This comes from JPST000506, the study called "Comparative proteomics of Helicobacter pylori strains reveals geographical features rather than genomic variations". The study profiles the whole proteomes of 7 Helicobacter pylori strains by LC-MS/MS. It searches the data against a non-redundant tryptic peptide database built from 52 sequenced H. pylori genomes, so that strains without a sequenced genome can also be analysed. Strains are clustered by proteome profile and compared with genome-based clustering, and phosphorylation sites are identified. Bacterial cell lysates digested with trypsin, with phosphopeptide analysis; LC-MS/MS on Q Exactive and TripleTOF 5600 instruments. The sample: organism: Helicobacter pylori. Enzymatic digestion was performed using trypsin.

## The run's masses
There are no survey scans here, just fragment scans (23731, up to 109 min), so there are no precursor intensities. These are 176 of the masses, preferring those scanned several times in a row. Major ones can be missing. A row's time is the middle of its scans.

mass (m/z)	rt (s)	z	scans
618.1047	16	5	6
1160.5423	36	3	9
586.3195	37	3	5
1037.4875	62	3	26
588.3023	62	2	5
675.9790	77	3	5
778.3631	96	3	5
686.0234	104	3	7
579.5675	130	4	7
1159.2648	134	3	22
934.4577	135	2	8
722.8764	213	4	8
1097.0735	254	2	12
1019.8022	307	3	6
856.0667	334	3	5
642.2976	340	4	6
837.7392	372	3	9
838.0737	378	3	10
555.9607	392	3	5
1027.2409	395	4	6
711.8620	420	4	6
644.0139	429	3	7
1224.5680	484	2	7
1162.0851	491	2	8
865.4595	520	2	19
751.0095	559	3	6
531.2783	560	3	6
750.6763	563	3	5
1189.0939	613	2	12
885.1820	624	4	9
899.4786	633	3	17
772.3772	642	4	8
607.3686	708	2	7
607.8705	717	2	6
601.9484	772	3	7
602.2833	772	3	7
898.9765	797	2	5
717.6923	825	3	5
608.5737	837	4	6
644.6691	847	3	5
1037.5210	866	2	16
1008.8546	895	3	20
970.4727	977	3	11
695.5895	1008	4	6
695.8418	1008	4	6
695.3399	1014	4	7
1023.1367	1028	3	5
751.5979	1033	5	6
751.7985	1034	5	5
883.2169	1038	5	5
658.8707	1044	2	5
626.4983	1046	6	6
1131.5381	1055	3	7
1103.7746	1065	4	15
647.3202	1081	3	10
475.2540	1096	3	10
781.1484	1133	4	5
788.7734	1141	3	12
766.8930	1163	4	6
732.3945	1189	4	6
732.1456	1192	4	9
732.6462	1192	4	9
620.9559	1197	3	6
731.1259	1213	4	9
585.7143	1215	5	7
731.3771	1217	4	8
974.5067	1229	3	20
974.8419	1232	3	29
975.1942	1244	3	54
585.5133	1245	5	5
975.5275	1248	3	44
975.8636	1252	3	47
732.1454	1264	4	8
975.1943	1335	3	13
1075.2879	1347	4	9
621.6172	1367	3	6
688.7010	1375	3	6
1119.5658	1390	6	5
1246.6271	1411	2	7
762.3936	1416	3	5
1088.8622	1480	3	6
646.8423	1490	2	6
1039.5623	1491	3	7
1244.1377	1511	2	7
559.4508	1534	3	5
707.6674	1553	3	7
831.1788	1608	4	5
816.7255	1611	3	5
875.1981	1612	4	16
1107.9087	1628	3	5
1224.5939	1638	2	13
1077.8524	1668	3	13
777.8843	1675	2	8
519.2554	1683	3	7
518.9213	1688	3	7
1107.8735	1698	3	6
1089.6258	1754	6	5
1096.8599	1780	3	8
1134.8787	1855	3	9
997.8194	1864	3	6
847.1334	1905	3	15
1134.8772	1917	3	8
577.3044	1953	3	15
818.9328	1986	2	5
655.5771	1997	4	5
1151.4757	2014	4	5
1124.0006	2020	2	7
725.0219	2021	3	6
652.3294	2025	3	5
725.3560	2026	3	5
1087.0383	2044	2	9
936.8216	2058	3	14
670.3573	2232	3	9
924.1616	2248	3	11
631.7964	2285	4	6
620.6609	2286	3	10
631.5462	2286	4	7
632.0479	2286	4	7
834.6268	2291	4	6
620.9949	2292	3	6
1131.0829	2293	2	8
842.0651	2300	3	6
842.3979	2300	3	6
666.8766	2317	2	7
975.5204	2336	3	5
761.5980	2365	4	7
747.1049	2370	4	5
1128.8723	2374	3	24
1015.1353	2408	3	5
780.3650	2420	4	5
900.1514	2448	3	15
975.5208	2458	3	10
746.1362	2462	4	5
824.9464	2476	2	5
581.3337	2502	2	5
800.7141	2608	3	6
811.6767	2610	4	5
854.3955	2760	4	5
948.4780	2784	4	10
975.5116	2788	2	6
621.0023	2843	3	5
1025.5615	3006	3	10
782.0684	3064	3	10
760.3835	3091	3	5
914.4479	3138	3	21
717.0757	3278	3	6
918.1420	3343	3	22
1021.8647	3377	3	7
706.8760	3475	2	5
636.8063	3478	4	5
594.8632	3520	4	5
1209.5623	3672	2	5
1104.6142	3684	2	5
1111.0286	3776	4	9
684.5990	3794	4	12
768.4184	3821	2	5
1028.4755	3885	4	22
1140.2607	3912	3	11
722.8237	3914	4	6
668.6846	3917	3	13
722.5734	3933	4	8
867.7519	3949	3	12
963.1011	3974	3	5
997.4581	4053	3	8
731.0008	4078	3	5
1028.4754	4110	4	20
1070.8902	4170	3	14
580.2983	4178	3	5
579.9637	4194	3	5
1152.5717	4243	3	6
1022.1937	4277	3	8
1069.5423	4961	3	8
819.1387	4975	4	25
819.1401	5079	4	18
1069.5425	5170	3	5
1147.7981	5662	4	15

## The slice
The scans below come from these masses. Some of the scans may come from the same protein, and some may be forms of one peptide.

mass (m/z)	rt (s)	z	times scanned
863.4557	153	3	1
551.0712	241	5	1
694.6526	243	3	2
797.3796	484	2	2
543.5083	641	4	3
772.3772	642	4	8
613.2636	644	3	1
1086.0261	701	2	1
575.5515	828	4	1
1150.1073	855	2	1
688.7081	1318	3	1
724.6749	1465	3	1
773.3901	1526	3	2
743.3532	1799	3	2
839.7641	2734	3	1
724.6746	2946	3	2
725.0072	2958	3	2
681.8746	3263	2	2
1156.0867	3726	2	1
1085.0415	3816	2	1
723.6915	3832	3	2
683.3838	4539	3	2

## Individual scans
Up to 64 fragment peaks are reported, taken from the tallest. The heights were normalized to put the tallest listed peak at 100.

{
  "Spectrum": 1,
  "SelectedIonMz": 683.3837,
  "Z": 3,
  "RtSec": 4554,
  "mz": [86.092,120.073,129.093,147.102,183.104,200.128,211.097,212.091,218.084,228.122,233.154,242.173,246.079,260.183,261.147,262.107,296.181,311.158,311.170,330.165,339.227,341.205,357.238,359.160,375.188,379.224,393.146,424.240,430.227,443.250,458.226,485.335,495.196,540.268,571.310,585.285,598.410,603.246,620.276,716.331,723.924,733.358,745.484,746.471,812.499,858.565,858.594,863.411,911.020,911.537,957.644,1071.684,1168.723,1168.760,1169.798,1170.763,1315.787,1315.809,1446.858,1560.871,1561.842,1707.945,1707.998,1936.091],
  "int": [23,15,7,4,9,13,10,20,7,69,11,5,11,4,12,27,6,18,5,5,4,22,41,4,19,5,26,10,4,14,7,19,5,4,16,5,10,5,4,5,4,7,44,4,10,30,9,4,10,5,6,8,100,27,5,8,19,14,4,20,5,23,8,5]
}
Fragment annotation:
485.335 → y(4)
745.484 → y(6) +FL
858.594 → y(7) +I
957.644 → y(8) +V
1071.684 → y(9) +N
1168.760 → y(10) +P
1315.809 → y(11) +F
1446.858 → y(12) +M
723.924 → y(12)^2+
1560.871 → y(13) +N
1707.945 → y(14) +F
911.020 → y(15)^2+ +L
733.358 → b(6)
716.331 → b(6)-NH3
863.411 → b(7)-NH3
311.170 → internal PNV
Suggested sequence: INLFNMFPNVIFLKPLK, 0.70 or INLFNMFPNVIFIKPLK, 0.30
Source protein: DUF1523 domain-containing protein (C2842_00165, A0AAN1JZJ0)

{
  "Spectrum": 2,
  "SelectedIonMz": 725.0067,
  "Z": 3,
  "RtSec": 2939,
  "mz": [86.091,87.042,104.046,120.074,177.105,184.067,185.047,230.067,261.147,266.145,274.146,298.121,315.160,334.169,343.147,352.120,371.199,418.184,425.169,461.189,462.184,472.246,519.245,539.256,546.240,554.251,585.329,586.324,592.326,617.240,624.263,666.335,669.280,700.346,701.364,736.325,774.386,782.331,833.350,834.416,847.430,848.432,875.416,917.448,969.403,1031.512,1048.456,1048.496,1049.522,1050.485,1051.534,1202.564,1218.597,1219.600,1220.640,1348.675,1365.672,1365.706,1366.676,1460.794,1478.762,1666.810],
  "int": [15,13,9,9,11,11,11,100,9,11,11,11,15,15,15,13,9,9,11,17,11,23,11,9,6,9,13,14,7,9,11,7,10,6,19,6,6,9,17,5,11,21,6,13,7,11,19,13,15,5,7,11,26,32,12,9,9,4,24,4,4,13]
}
Fragment annotation:
371.199 → y(3) +SHK
472.246 → y(4) +T
585.329 → y(5) +I
847.430 → y(7) +FD
1048.496 → y(9) +NS
1218.597 → y(11) +GL
1365.672 → y(12) +F
1219.600 → y(11) M+1
Suggested sequence: NNLYGM(+15.99)VFGLNSFDITSHK, 0.90
Source protein: a variant or close relative of Hemolysin (F7218_05725, A0A1Q2RUL0)

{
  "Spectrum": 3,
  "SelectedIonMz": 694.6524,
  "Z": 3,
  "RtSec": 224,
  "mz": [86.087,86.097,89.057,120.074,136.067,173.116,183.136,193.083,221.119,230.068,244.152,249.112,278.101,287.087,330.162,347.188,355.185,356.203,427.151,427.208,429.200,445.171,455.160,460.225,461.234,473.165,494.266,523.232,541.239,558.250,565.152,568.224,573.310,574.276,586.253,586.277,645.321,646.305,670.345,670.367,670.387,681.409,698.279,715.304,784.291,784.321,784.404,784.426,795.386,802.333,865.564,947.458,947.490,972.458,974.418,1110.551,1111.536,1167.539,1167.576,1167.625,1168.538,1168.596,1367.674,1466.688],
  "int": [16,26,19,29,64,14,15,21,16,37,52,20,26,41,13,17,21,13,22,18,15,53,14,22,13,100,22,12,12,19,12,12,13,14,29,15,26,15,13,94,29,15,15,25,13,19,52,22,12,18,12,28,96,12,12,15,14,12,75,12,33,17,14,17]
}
Fragment annotation: no assignments
Suggested sequence: unassigned

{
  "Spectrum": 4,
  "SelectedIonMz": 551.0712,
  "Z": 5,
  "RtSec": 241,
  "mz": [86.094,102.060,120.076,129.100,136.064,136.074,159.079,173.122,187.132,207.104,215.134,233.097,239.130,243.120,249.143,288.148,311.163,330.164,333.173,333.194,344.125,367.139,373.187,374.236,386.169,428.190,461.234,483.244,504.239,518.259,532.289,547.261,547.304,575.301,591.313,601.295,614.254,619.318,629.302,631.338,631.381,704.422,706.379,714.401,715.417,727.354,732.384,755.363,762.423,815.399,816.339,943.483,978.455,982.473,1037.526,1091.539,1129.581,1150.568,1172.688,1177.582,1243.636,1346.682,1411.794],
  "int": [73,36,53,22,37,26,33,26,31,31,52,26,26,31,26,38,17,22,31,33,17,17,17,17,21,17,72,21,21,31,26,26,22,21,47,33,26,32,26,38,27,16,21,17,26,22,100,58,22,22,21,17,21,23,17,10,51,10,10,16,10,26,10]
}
Fragment annotation:
333.194 → y(2) +WK
532.289 → y(5) +AGA
1346.682 → y(12)
755.363 → y(13)^2+ +Y
619.318 → b(5)
1129.581 → b(9)
373.187 → y(7)-NH3^2+
120.076 → b(2)-NH3^2+
714.401 → b(6)-H2O
483.244 → b(8)-NH3^2+
1037.526 → b(17)-NH3^2+
330.164 → internal DTL
86.094 → imm L/I
136.074 → imm Y
Suggested sequence: VRFDTLYSFIYSPRPFTEAGAWK, 0.90
Source protein: tRNA-2-methylthio-N(6)-dimethylallyladenosine synthase (miaB, P56131)

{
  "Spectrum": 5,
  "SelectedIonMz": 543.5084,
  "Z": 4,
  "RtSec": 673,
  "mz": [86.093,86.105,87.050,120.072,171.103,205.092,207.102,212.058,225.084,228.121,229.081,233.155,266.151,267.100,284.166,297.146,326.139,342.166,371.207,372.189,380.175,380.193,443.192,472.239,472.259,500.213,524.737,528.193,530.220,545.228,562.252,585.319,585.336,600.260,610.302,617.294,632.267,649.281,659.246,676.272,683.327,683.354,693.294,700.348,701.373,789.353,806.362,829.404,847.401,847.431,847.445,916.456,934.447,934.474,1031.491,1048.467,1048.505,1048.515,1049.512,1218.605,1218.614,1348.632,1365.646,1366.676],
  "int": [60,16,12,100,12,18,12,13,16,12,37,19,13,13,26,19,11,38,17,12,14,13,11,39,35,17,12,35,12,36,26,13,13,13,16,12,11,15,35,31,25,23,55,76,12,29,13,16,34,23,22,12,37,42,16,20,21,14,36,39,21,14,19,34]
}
Fragment annotation:
284.166 → y(2) +HK
371.207 → y(3) +S
472.259 → y(4) +T
585.336 → y(5) +I
847.431 → y(7) +FD
934.474 → y(8) +S
1048.505 → y(9) +N
1218.614 → y(11) +GL
683.354 → y(12)^2+ +F
562.252 → b(5)
693.294 → b(6) +M
683.327 → y(6)-NH3
342.166 → y(6)-NH3^2+
829.404 → y(7)-H2O
916.456 → y(8)-H2O
1031.491 → y(9)-NH3
1348.632 → y(12)-NH3
545.228 → b(5)-NH3
676.272 → b(6)-NH3
789.353 → b(7)-NH3
372.189 → internal GLNS
Suggested sequence: NNLYGMIFGLNSFDITSHK, 0.99
Source protein: Hemolysin (F7218_05725, A0A1Q2RUL0)

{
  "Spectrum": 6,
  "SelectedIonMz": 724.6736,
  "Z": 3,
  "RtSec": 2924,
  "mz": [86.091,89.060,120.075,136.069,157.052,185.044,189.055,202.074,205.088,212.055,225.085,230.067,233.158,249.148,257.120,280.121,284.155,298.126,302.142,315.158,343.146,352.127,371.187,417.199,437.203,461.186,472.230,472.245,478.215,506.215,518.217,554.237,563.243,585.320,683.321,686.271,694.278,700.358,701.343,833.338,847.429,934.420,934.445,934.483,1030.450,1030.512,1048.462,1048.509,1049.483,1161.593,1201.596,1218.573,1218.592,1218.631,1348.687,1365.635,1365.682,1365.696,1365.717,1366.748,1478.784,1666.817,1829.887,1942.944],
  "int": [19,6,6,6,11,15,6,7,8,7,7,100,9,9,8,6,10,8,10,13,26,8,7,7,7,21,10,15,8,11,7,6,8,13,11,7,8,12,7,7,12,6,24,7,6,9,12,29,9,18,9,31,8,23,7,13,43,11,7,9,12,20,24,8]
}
Compared with scan 5, this peptide measures about 0.99 Da heavier. Recurring here: scan 5's y(7), y(9) and y(11). Shifted by that mass: scan 5's b(5) to 563.243, b(6) to 694.278.
Fragment annotation:
472.245 → y(4)
700.358 → y(6) +DI
847.429 → y(7) +F
934.445 → y(8) +S
1048.509 → y(9) +N
1161.593 → y(10) +L
1218.592 → y(11) +G
1365.682 → y(12) +F
1478.784 → y(13) +I
1666.817 → y(15) +GM
1829.887 → y(16) +Y
1942.944 → y(17) +L
506.215 → b(4)
563.243 → b(5) +G
694.278 → b(6) +M
683.321 → y(6)-NH3
1030.512 → y(9)-H2O
1201.596 → y(11)-NH3
Suggested sequence: NN(+0.98)LYGMIFGLNSFDITSHK, 0.70 or N(+0.98)NLYGMIFGLNSFDITSHK, 0.25
Source protein: Hemolysin (F7218_05725, A0A1Q2RUL0)

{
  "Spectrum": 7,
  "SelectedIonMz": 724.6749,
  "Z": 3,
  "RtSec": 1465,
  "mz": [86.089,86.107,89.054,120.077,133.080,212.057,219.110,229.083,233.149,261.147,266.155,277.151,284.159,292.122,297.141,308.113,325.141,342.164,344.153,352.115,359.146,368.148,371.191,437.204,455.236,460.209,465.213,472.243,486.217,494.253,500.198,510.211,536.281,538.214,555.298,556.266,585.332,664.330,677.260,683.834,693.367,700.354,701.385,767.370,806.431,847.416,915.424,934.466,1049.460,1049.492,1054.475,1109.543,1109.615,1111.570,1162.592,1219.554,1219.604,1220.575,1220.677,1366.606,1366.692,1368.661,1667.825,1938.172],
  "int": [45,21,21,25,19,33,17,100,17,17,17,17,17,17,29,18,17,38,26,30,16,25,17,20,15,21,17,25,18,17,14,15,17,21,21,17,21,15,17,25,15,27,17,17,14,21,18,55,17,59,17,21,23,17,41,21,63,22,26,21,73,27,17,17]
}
Relative to scan 5, this peptide measures about 1.00 Da heavier. Shared peaks include scan 5's y(5), y(7) and y(8). Shifted by that mass: scan 5's y(9) to 1049.492, y(11) to 1219.604.
Fragment annotation:
472.243 → y(4)
585.332 → y(5) +I
700.354 → y(6) +D
847.416 → y(7) +F
934.466 → y(8) +S
1049.492 → y(9) +N(+0.98)
1162.592 → y(10) +L
1219.604 → y(11) +G
683.834 → y(12)^2+ +F
1667.825 → y(15) +GMI
1220.575 → b(11)-H2O
465.213 → internal LYGM
Suggested sequence: NNLYGMIFGLN(+0.98)SFDITSHK, 0.99
Source protein: Hemolysin (F7218_05725, A0A1Q2RUL0)

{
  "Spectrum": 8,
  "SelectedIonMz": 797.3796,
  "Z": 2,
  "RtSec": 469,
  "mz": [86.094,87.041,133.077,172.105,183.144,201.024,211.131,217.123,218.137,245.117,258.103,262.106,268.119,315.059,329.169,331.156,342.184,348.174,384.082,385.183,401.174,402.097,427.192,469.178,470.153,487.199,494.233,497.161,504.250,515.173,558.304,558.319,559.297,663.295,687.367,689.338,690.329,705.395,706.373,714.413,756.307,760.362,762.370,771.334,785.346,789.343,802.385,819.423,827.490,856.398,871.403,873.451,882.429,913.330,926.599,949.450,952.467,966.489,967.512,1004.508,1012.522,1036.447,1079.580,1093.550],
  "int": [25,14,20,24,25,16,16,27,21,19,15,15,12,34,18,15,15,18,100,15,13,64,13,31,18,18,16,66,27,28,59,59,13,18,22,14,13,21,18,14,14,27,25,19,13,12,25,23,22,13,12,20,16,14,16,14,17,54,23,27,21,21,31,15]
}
Fragment annotation:
558.319 → y(5)
705.395 → y(6) +F
819.423 → y(7) +N
966.489 → y(8) +F
1079.580 → y(9) +I
402.097 → b(4)
1036.447 → b(9)
331.156 → y(3)-NH3
687.367 → y(6)-H2O
949.450 → y(8)-NH3
86.094 → imm L/I
Suggested sequence: C(+57.02)GN(-17.03)SLIFNFPLNSK, 0.40 or other, 0.60
Source protein: site-specific DNA-methyltransferase (adenine-specific) (EGV97_07940, A0A4Y4XJN9), if the peptide is right

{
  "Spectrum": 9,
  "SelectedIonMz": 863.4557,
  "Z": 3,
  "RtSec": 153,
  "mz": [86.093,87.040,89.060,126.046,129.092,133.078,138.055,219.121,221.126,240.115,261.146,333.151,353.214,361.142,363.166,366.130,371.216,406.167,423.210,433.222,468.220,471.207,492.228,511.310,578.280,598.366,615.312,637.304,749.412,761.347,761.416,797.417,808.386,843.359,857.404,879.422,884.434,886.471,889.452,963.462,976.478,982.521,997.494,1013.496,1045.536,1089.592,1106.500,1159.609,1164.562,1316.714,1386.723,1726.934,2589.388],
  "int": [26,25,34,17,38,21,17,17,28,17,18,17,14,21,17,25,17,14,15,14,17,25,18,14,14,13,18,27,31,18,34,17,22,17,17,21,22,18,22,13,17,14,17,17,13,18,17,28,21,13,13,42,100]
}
Fragment annotation:
749.412 → y(7)
886.471 → y(8) +H
1159.609 → y(10) +C(+57.02)L
1386.723 → y(12) +NL
598.366 → b(5)
761.416 → b(6) +Y
1089.592 → b(9) +QSL
1316.714 → b(11) +LN
982.521 → y(9)-NH3
353.214 → b(3)-H2O
Suggested sequence: KEINLYQSLLNLC(+57.02)LHEGFVGIK, 0.90
Source protein: Hemolysin (F7218_05725, A0A1Q2RUL0)

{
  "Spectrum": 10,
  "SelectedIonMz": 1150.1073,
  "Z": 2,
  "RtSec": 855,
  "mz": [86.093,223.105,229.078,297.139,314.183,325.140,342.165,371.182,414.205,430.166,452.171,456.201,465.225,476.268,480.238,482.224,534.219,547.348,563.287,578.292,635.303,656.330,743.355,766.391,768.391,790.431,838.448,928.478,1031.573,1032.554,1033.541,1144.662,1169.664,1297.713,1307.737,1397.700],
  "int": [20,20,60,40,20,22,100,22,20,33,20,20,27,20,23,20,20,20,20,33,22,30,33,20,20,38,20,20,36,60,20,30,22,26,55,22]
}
Fragment annotation:
547.348 → y(5)
790.431 → y(7) +EN
1031.573 → y(10) +GAI
1144.662 → y(11) +L
1307.737 → y(12) +Y
578.292 → b(10)^2+
314.183 → a(3)
Suggested sequence: NNIASLELHYLGAIENSSLLK, 0.90
Source protein: Flagellum site-determining protein YlxH (ylxH, O25678)

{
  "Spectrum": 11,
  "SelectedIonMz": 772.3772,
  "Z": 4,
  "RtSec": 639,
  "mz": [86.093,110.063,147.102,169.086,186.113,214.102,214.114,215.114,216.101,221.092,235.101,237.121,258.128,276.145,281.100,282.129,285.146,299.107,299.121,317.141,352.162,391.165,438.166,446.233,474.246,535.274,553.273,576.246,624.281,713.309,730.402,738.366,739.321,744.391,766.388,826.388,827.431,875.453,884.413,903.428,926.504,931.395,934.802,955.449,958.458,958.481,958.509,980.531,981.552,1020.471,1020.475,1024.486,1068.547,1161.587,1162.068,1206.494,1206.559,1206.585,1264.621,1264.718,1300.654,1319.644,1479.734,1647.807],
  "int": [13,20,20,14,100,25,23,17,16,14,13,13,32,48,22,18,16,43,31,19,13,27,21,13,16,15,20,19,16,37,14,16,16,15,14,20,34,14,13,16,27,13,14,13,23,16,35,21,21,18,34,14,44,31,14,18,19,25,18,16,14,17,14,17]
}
Fragment annotation: no assignments
Suggested sequence: unknown

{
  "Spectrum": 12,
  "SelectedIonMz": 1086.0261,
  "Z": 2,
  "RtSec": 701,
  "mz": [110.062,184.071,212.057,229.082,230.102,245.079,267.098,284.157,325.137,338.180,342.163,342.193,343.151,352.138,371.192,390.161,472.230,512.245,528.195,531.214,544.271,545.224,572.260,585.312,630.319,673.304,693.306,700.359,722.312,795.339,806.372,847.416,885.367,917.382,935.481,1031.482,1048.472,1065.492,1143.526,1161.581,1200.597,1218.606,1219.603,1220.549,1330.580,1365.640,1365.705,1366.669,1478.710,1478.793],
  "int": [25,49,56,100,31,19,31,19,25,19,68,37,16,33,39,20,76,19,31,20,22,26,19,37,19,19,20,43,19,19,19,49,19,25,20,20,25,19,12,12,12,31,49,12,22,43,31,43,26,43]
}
The same neutral mass as scan 5, at another charge and at about the same time. The peaks in common include that scan's b(6), y(7) and y(11).
Fragment annotation:
700.359 → y(6)
847.416 → y(7) +F
1161.581 → y(10) +LNS
1218.606 → y(11) +G
1365.705 → y(12) +F
1478.793 → y(13) +I
693.306 → b(6)
806.372 → b(7) +I
1031.482 → y(9)-NH3
1200.597 → y(11)-H2O
1219.603 → b(11)-H2O
Suggested sequence: NNLYGMIFGLNSFDITSHK, 0.90
Source protein: Hemolysin (F7218_05725, A0A1Q2RUL0)

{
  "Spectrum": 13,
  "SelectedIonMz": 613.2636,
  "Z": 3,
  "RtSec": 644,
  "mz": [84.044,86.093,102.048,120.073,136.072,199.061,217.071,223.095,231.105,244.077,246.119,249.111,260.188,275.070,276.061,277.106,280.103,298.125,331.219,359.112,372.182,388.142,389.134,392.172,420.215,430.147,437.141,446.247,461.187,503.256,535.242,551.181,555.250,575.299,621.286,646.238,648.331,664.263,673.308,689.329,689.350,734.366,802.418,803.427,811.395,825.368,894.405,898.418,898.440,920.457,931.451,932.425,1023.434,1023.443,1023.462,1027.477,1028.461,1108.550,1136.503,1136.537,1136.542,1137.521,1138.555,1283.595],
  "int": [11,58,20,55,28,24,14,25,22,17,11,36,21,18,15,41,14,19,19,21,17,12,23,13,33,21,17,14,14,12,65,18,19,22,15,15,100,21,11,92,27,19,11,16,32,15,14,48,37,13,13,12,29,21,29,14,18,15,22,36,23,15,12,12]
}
Fragment annotation:
648.331 → y(5)
811.395 → y(6) +Y
898.440 → y(7) +S
1027.477 → y(8) +E
84.044 → imm E-H2O
86.093 → imm L/I
Suggested sequence: EFINC(+57.02)FESYLDC(+57.02)IK, 0.90
Source protein: Toprim domain-containing protein (C2842_05555, A0AAC8N181)

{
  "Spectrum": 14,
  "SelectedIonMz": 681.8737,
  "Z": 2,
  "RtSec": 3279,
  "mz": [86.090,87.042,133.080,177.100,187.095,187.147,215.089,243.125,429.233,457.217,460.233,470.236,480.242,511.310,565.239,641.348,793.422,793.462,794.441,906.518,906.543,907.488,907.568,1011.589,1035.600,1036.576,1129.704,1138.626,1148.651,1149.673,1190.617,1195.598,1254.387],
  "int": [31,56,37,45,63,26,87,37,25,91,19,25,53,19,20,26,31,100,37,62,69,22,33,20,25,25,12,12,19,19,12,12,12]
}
Fragment annotation:
793.462 → y(7)
906.543 → y(8) +I
1035.600 → y(9) +E
1148.651 → y(10) +L
Suggested sequence: DVLEIITVFSAR, 0.90
Source protein: IS607 transposase (A0A024BYK2)

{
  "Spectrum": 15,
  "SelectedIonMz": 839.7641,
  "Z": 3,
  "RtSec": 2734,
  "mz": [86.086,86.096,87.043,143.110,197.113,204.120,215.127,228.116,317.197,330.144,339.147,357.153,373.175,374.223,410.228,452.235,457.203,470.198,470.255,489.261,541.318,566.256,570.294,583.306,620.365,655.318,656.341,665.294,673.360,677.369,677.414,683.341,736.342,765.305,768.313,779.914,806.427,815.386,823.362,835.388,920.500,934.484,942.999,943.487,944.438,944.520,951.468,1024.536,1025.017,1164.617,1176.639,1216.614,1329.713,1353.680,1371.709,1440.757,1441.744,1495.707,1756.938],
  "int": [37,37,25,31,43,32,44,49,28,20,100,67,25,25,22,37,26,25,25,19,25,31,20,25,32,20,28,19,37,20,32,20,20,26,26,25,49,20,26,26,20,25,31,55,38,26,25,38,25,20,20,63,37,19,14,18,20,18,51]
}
Fragment annotation:
620.365 → y(6)
806.427 → y(7) +E(+57.02)
943.487 → y(8) +H
1216.614 → y(10) +C(+57.02)L
1329.713 → y(11) +L
1756.938 → y(15)
942.999 → y(16)^2+ +Q
1024.536 → y(17)^2+ +Y
470.255 → b(4)
656.341 → y(11)-H2O^2+
934.484 → y(16)-NH3^2+
86.096 → imm L/I
Suggested sequence: EINLYQSLLNLC(+57.02)LHE(+57.02)GFVGIK, 0.30 or EINLYQSLLNLC(+57.02)LH(+57.02)EGFVGIK, 0.05 or other, 0.65
Source protein: Hemolysin (F7218_05725, A0A1Q2RUL0), if the peptide is right

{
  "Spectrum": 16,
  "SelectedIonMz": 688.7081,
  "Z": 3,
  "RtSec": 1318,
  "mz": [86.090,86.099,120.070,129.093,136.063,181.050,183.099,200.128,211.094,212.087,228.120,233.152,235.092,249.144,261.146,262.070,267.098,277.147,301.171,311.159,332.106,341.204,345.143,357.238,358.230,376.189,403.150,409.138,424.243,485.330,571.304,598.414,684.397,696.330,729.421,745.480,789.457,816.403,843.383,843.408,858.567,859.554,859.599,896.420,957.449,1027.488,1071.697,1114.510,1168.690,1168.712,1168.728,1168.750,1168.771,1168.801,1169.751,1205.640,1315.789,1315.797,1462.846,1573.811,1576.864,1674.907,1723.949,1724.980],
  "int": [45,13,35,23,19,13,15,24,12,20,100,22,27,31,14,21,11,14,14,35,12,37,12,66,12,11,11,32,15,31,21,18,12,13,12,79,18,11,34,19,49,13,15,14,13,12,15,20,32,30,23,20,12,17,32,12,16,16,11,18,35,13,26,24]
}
Fragment annotation:
598.414 → y(5)
745.480 → y(6) +F
858.567 → y(7) +I
1071.697 → y(9) +NV
1168.750 → y(10) +P
1315.797 → y(11) +F
1462.846 → y(12) +M(+15.99)
1576.864 → y(13) +N
1723.949 → y(14) +F
896.420 → b(7)
86.099 → imm L/I
Suggested sequence: INLFNM(+15.99)FPNVIFLKPLK, 0.60 or INLFNM(+15.99)FPNVIFIKPLK, 0.25
Source protein: DUF1523 domain-containing protein (C2842_00165, A0AAN1JZJ0)

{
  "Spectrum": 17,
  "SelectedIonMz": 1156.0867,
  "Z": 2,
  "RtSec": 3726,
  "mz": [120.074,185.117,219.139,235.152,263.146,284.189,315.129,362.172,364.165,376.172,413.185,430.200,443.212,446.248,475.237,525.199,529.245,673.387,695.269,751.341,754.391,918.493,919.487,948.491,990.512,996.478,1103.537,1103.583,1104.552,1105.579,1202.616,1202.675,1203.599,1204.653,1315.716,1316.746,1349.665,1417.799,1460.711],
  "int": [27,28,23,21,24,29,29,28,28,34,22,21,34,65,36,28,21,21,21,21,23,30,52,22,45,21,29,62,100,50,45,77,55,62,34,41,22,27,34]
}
Fragment annotation:
918.493 → y(8)
1103.583 → y(10) +NA
1202.616 → y(11) +V
1315.716 → y(12) +L
996.478 → b(9)
Suggested sequence: LAVFDFDSTLVNAETIESLAR, 0.60 or other, 0.40
Source protein: Phosphoserine phosphatase (BIZ48_03130, A0A1Q9J9Z7), if the peptide is right

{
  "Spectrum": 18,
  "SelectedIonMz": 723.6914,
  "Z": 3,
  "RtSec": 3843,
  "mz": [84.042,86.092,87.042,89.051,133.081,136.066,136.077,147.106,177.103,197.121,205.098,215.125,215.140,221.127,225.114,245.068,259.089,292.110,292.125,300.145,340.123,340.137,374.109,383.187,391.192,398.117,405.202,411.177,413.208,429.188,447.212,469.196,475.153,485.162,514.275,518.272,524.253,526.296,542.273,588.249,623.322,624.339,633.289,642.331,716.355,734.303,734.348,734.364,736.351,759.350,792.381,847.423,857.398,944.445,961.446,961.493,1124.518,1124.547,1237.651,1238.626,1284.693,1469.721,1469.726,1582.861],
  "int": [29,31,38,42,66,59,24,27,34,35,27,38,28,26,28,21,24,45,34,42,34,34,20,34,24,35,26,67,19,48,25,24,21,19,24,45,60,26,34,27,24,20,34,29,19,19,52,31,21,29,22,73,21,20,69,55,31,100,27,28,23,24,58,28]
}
Fragment annotation:
518.272 → y(4)
734.364 → y(6) +TD
961.493 → y(8) +NL
1124.547 → y(9) +Y
1237.651 → y(10) +L
542.273 → b(5)
716.355 → y(6)-H2O
944.445 → y(8)-NH3
215.140 → a(2)
136.077 → imm Y
Suggested sequence: EIDALVYQLYNLTDEEIK, 0.60 or EIDALVYQIYNLTDEEIK, 0.30
Source protein: site-specific DNA-methyltransferase (adenine-specific) (EGV97_07940, A0A4Y4XJN9)

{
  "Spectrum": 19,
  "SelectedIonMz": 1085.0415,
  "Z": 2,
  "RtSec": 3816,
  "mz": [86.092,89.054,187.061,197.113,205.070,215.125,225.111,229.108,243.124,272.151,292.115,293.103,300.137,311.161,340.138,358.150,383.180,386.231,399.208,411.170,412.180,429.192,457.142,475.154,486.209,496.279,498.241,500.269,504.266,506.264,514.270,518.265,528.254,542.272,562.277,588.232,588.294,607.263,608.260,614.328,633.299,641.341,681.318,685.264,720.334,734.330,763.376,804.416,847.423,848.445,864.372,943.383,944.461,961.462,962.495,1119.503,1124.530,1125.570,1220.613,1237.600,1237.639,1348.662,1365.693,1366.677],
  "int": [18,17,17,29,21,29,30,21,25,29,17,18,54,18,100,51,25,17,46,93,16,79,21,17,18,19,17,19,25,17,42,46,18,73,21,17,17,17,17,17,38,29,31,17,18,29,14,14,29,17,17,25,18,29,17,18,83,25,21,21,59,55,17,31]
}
Fragment annotation:
518.265 → y(4)
633.299 → y(5) +D
847.423 → y(7) +LT
961.462 → y(8) +N
1124.530 → y(9) +Y
1237.600 → y(10) +L
1365.693 → y(11) +Q
358.150 → b(3) +EID
429.192 → b(4) +A
542.272 → b(5) +L
641.341 → b(6) +V
804.416 → b(7) +Y
500.269 → y(4)-H2O
1348.662 → y(11)-NH3
Suggested sequence: EIDALVYQLYNLTDEEIK, 0.60 or EIDALVYQIYNLTDEEIK, 0.25 or other, 0.15
Source protein: site-specific DNA-methyltransferase (adenine-specific) (EGV97_07940, A0A4Y4XJN9)

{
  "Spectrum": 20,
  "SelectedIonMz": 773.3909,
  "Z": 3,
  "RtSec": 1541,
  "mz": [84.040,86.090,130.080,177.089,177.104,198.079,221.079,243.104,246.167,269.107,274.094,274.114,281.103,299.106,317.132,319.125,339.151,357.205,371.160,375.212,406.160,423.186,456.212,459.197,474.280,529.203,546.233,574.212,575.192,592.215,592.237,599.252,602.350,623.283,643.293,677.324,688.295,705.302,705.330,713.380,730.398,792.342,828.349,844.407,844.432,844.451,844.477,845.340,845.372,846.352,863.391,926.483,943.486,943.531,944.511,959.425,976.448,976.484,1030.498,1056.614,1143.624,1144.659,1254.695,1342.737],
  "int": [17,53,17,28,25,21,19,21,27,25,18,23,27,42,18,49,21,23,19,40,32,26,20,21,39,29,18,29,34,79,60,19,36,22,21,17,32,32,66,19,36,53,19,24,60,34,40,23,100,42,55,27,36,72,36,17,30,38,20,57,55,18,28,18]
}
Fragment annotation:
602.350 → y(5)
730.398 → y(6) +Q
844.451 → y(7) +N
943.531 → y(8) +V
1056.614 → y(9) +L
1143.624 → y(10) +S
1342.737 → y(12) +AQ
592.237 → b(5)
705.330 → b(6) +I
792.342 → b(7) +S
863.391 → b(8) +A
976.484 → b(9) +L
713.380 → y(6)-NH3
926.483 → y(8)-NH3
459.197 → b(4)-H2O
688.295 → b(6)-NH3
845.372 → b(8)-H2O
846.352 → b(8)-NH3
1030.498 → b(10)-NH3
177.104 → a(1)
677.324 → a(6)
Suggested sequence: (+57.02)-FNSADISALAQSLVNQQVEVK, 0.70 or other, 0.30
Source protein: a variant or close relative of DUF1523 domain-containing protein (C2842_00165, A0AAN1JZJ0), if the peptide is right

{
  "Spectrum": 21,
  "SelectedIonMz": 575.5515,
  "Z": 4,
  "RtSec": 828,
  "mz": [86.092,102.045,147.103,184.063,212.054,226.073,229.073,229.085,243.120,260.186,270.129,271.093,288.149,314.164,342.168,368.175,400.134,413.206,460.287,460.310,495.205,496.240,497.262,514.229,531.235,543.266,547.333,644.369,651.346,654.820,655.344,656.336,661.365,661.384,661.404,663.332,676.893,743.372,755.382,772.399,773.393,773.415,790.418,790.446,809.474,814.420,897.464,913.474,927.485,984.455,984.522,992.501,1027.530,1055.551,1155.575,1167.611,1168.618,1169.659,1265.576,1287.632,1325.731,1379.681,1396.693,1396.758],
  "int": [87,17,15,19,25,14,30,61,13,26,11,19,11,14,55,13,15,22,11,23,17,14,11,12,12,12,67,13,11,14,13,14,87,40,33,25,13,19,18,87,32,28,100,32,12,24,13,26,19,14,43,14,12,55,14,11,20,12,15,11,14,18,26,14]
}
Fragment annotation:
460.310 → y(4)
547.333 → y(5) +S
661.384 → y(6) +N
790.418 → y(7) +E
342.168 → b(3) +NNI
413.206 → b(4) +A
992.501 → b(9)
1155.575 → b(10) +Y
663.332 → b(12)^2+ +LG
1396.693 → b(13) +A
644.369 → y(6)-NH3
772.399 → y(7)-H2O
773.415 → y(7)-NH3
654.820 → b(12)-NH3^2+
1379.681 → b(13)-NH3
Suggested sequence: NNIASLELHYLGAIENSSLLK, 0.90
Source protein: Flagellum site-determining protein YlxH (ylxH, O25678)

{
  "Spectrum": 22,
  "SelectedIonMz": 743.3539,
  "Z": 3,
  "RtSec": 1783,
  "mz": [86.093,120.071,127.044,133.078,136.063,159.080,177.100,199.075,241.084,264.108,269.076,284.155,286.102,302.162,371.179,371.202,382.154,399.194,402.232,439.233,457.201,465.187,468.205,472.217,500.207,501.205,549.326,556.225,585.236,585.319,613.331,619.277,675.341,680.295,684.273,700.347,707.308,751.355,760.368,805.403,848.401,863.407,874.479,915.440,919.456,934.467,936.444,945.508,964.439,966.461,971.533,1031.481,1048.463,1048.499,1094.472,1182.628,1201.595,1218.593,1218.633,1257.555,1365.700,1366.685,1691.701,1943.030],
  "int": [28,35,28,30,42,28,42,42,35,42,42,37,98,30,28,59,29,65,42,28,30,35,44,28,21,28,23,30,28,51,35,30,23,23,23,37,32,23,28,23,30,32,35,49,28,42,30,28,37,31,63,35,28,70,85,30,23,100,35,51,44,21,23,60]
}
Fragment annotation:
371.202 → y(3) +SHK
700.347 → y(6) +DIT
934.467 → y(8) +SF
1048.499 → y(9) +N
1218.593 → y(11) +GL
1365.700 → y(12) +F
805.403 → y(14)^2+ +MI
915.440 → y(16)^2+ +YG
399.194 → b(3) +(+57.02)-NNL
619.277 → b(5) +YG
863.407 → b(7) +MI
177.100 → y(3)-H2O^2+
1031.481 → y(9)-NH3
1201.595 → y(11)-NH3
Suggested sequence: (+57.02)-NNLYGMIFGLNSFDITSHK, 0.40 or other, 0.60
Source protein: Hemolysin (F7218_05725, A0A1Q2RUL0), if the peptide is right

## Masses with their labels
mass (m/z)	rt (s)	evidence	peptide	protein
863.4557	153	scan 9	KEINLYQSLLNLC(+57.02)LHEGFVGIK	Hemolysin (A0A1Q2RUL0)
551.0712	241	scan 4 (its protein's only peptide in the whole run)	VRFDTLYSFIYSPRPFTEAGAWK	miaB (rests on one peptide)
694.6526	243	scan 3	unknown	-
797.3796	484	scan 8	C(+57.02)GN(-17.03)SLIFNFPLNSK (only a guess)	site-specific DNA-methyltransferase (adenine-specific) (A0A4Y4XJN9), if the peptide is right
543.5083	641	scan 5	NNLYGMIFGLNSFDITSHK	Hemolysin (A0A1Q2RUL0)
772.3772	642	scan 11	unknown	-
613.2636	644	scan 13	EFINC(+57.02)FESYLDC(+57.02)IK	Toprim domain-containing protein (A0AAC8N181)
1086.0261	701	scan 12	NNLYGMIFGLNSFDITSHK	Hemolysin (A0A1Q2RUL0)
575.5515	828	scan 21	NNIASLELHYLGAIENSSLLK	ylxH
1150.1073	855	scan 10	NNIASLELHYLGAIENSSLLK	ylxH
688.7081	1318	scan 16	INLFNM(+15.99)FPNVIFLKPLK (I or L uncertain)	DUF1523 domain-containing protein (A0AAN1JZJ0)
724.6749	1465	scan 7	NNLYGMIFGLN(+0.98)SFDITSHK	Hemolysin (A0A1Q2RUL0)
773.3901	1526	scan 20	(+57.02)-FNSADISALAQSLVNQQVEVK (uncertain)	a variant or close relative of DUF1523 domain-containing protein (A0AAN1JZJ0), if the peptide is right
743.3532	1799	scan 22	(+57.02)-NNLYGMIFGLNSFDITSHK (only a guess)	Hemolysin (A0A1Q2RUL0), if the peptide is right
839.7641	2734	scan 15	EINLYQSLLNLC(+57.02)LHE(+57.02)GFVGIK (only a guess)	Hemolysin (A0A1Q2RUL0), if the peptide is right
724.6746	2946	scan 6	NN(+0.98)LYGMIFGLNSFDITSHK (site uncertain)	Hemolysin (A0A1Q2RUL0)
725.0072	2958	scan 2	NNLYGM(+15.99)VFGLNSFDITSHK	a variant or close relative of Hemolysin (A0A1Q2RUL0)
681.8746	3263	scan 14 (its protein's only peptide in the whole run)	DVLEIITVFSAR	IS607 transposase (A0A024BYK2) (rests on one peptide)
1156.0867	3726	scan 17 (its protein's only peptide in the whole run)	LAVFDFDSTLVNAETIESLAR (uncertain)	Phosphoserine phosphatase (A0A1Q9J9Z7), if the peptide is right (rests on one peptide)
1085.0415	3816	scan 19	EIDALVYQLYNLTDEEIK (I or L uncertain)	site-specific DNA-methyltransferase (adenine-specific) (A0A4Y4XJN9)
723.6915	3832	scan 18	EIDALVYQLYNLTDEEIK (I or L uncertain)	site-specific DNA-methyltransferase (adenine-specific) (A0A4Y4XJN9)
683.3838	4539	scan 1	INLFNMFPNVIFLKPLK (I or L uncertain)	DUF1523 domain-containing protein (A0AAN1JZJ0)

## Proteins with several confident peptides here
- Scans 2, 5, 6, 7, 9 and 12: 3 peptides of Hemolysin (F7218_05725, A0A1Q2RUL0) or of its close relatives. Scans 15 and 22 may belong here too.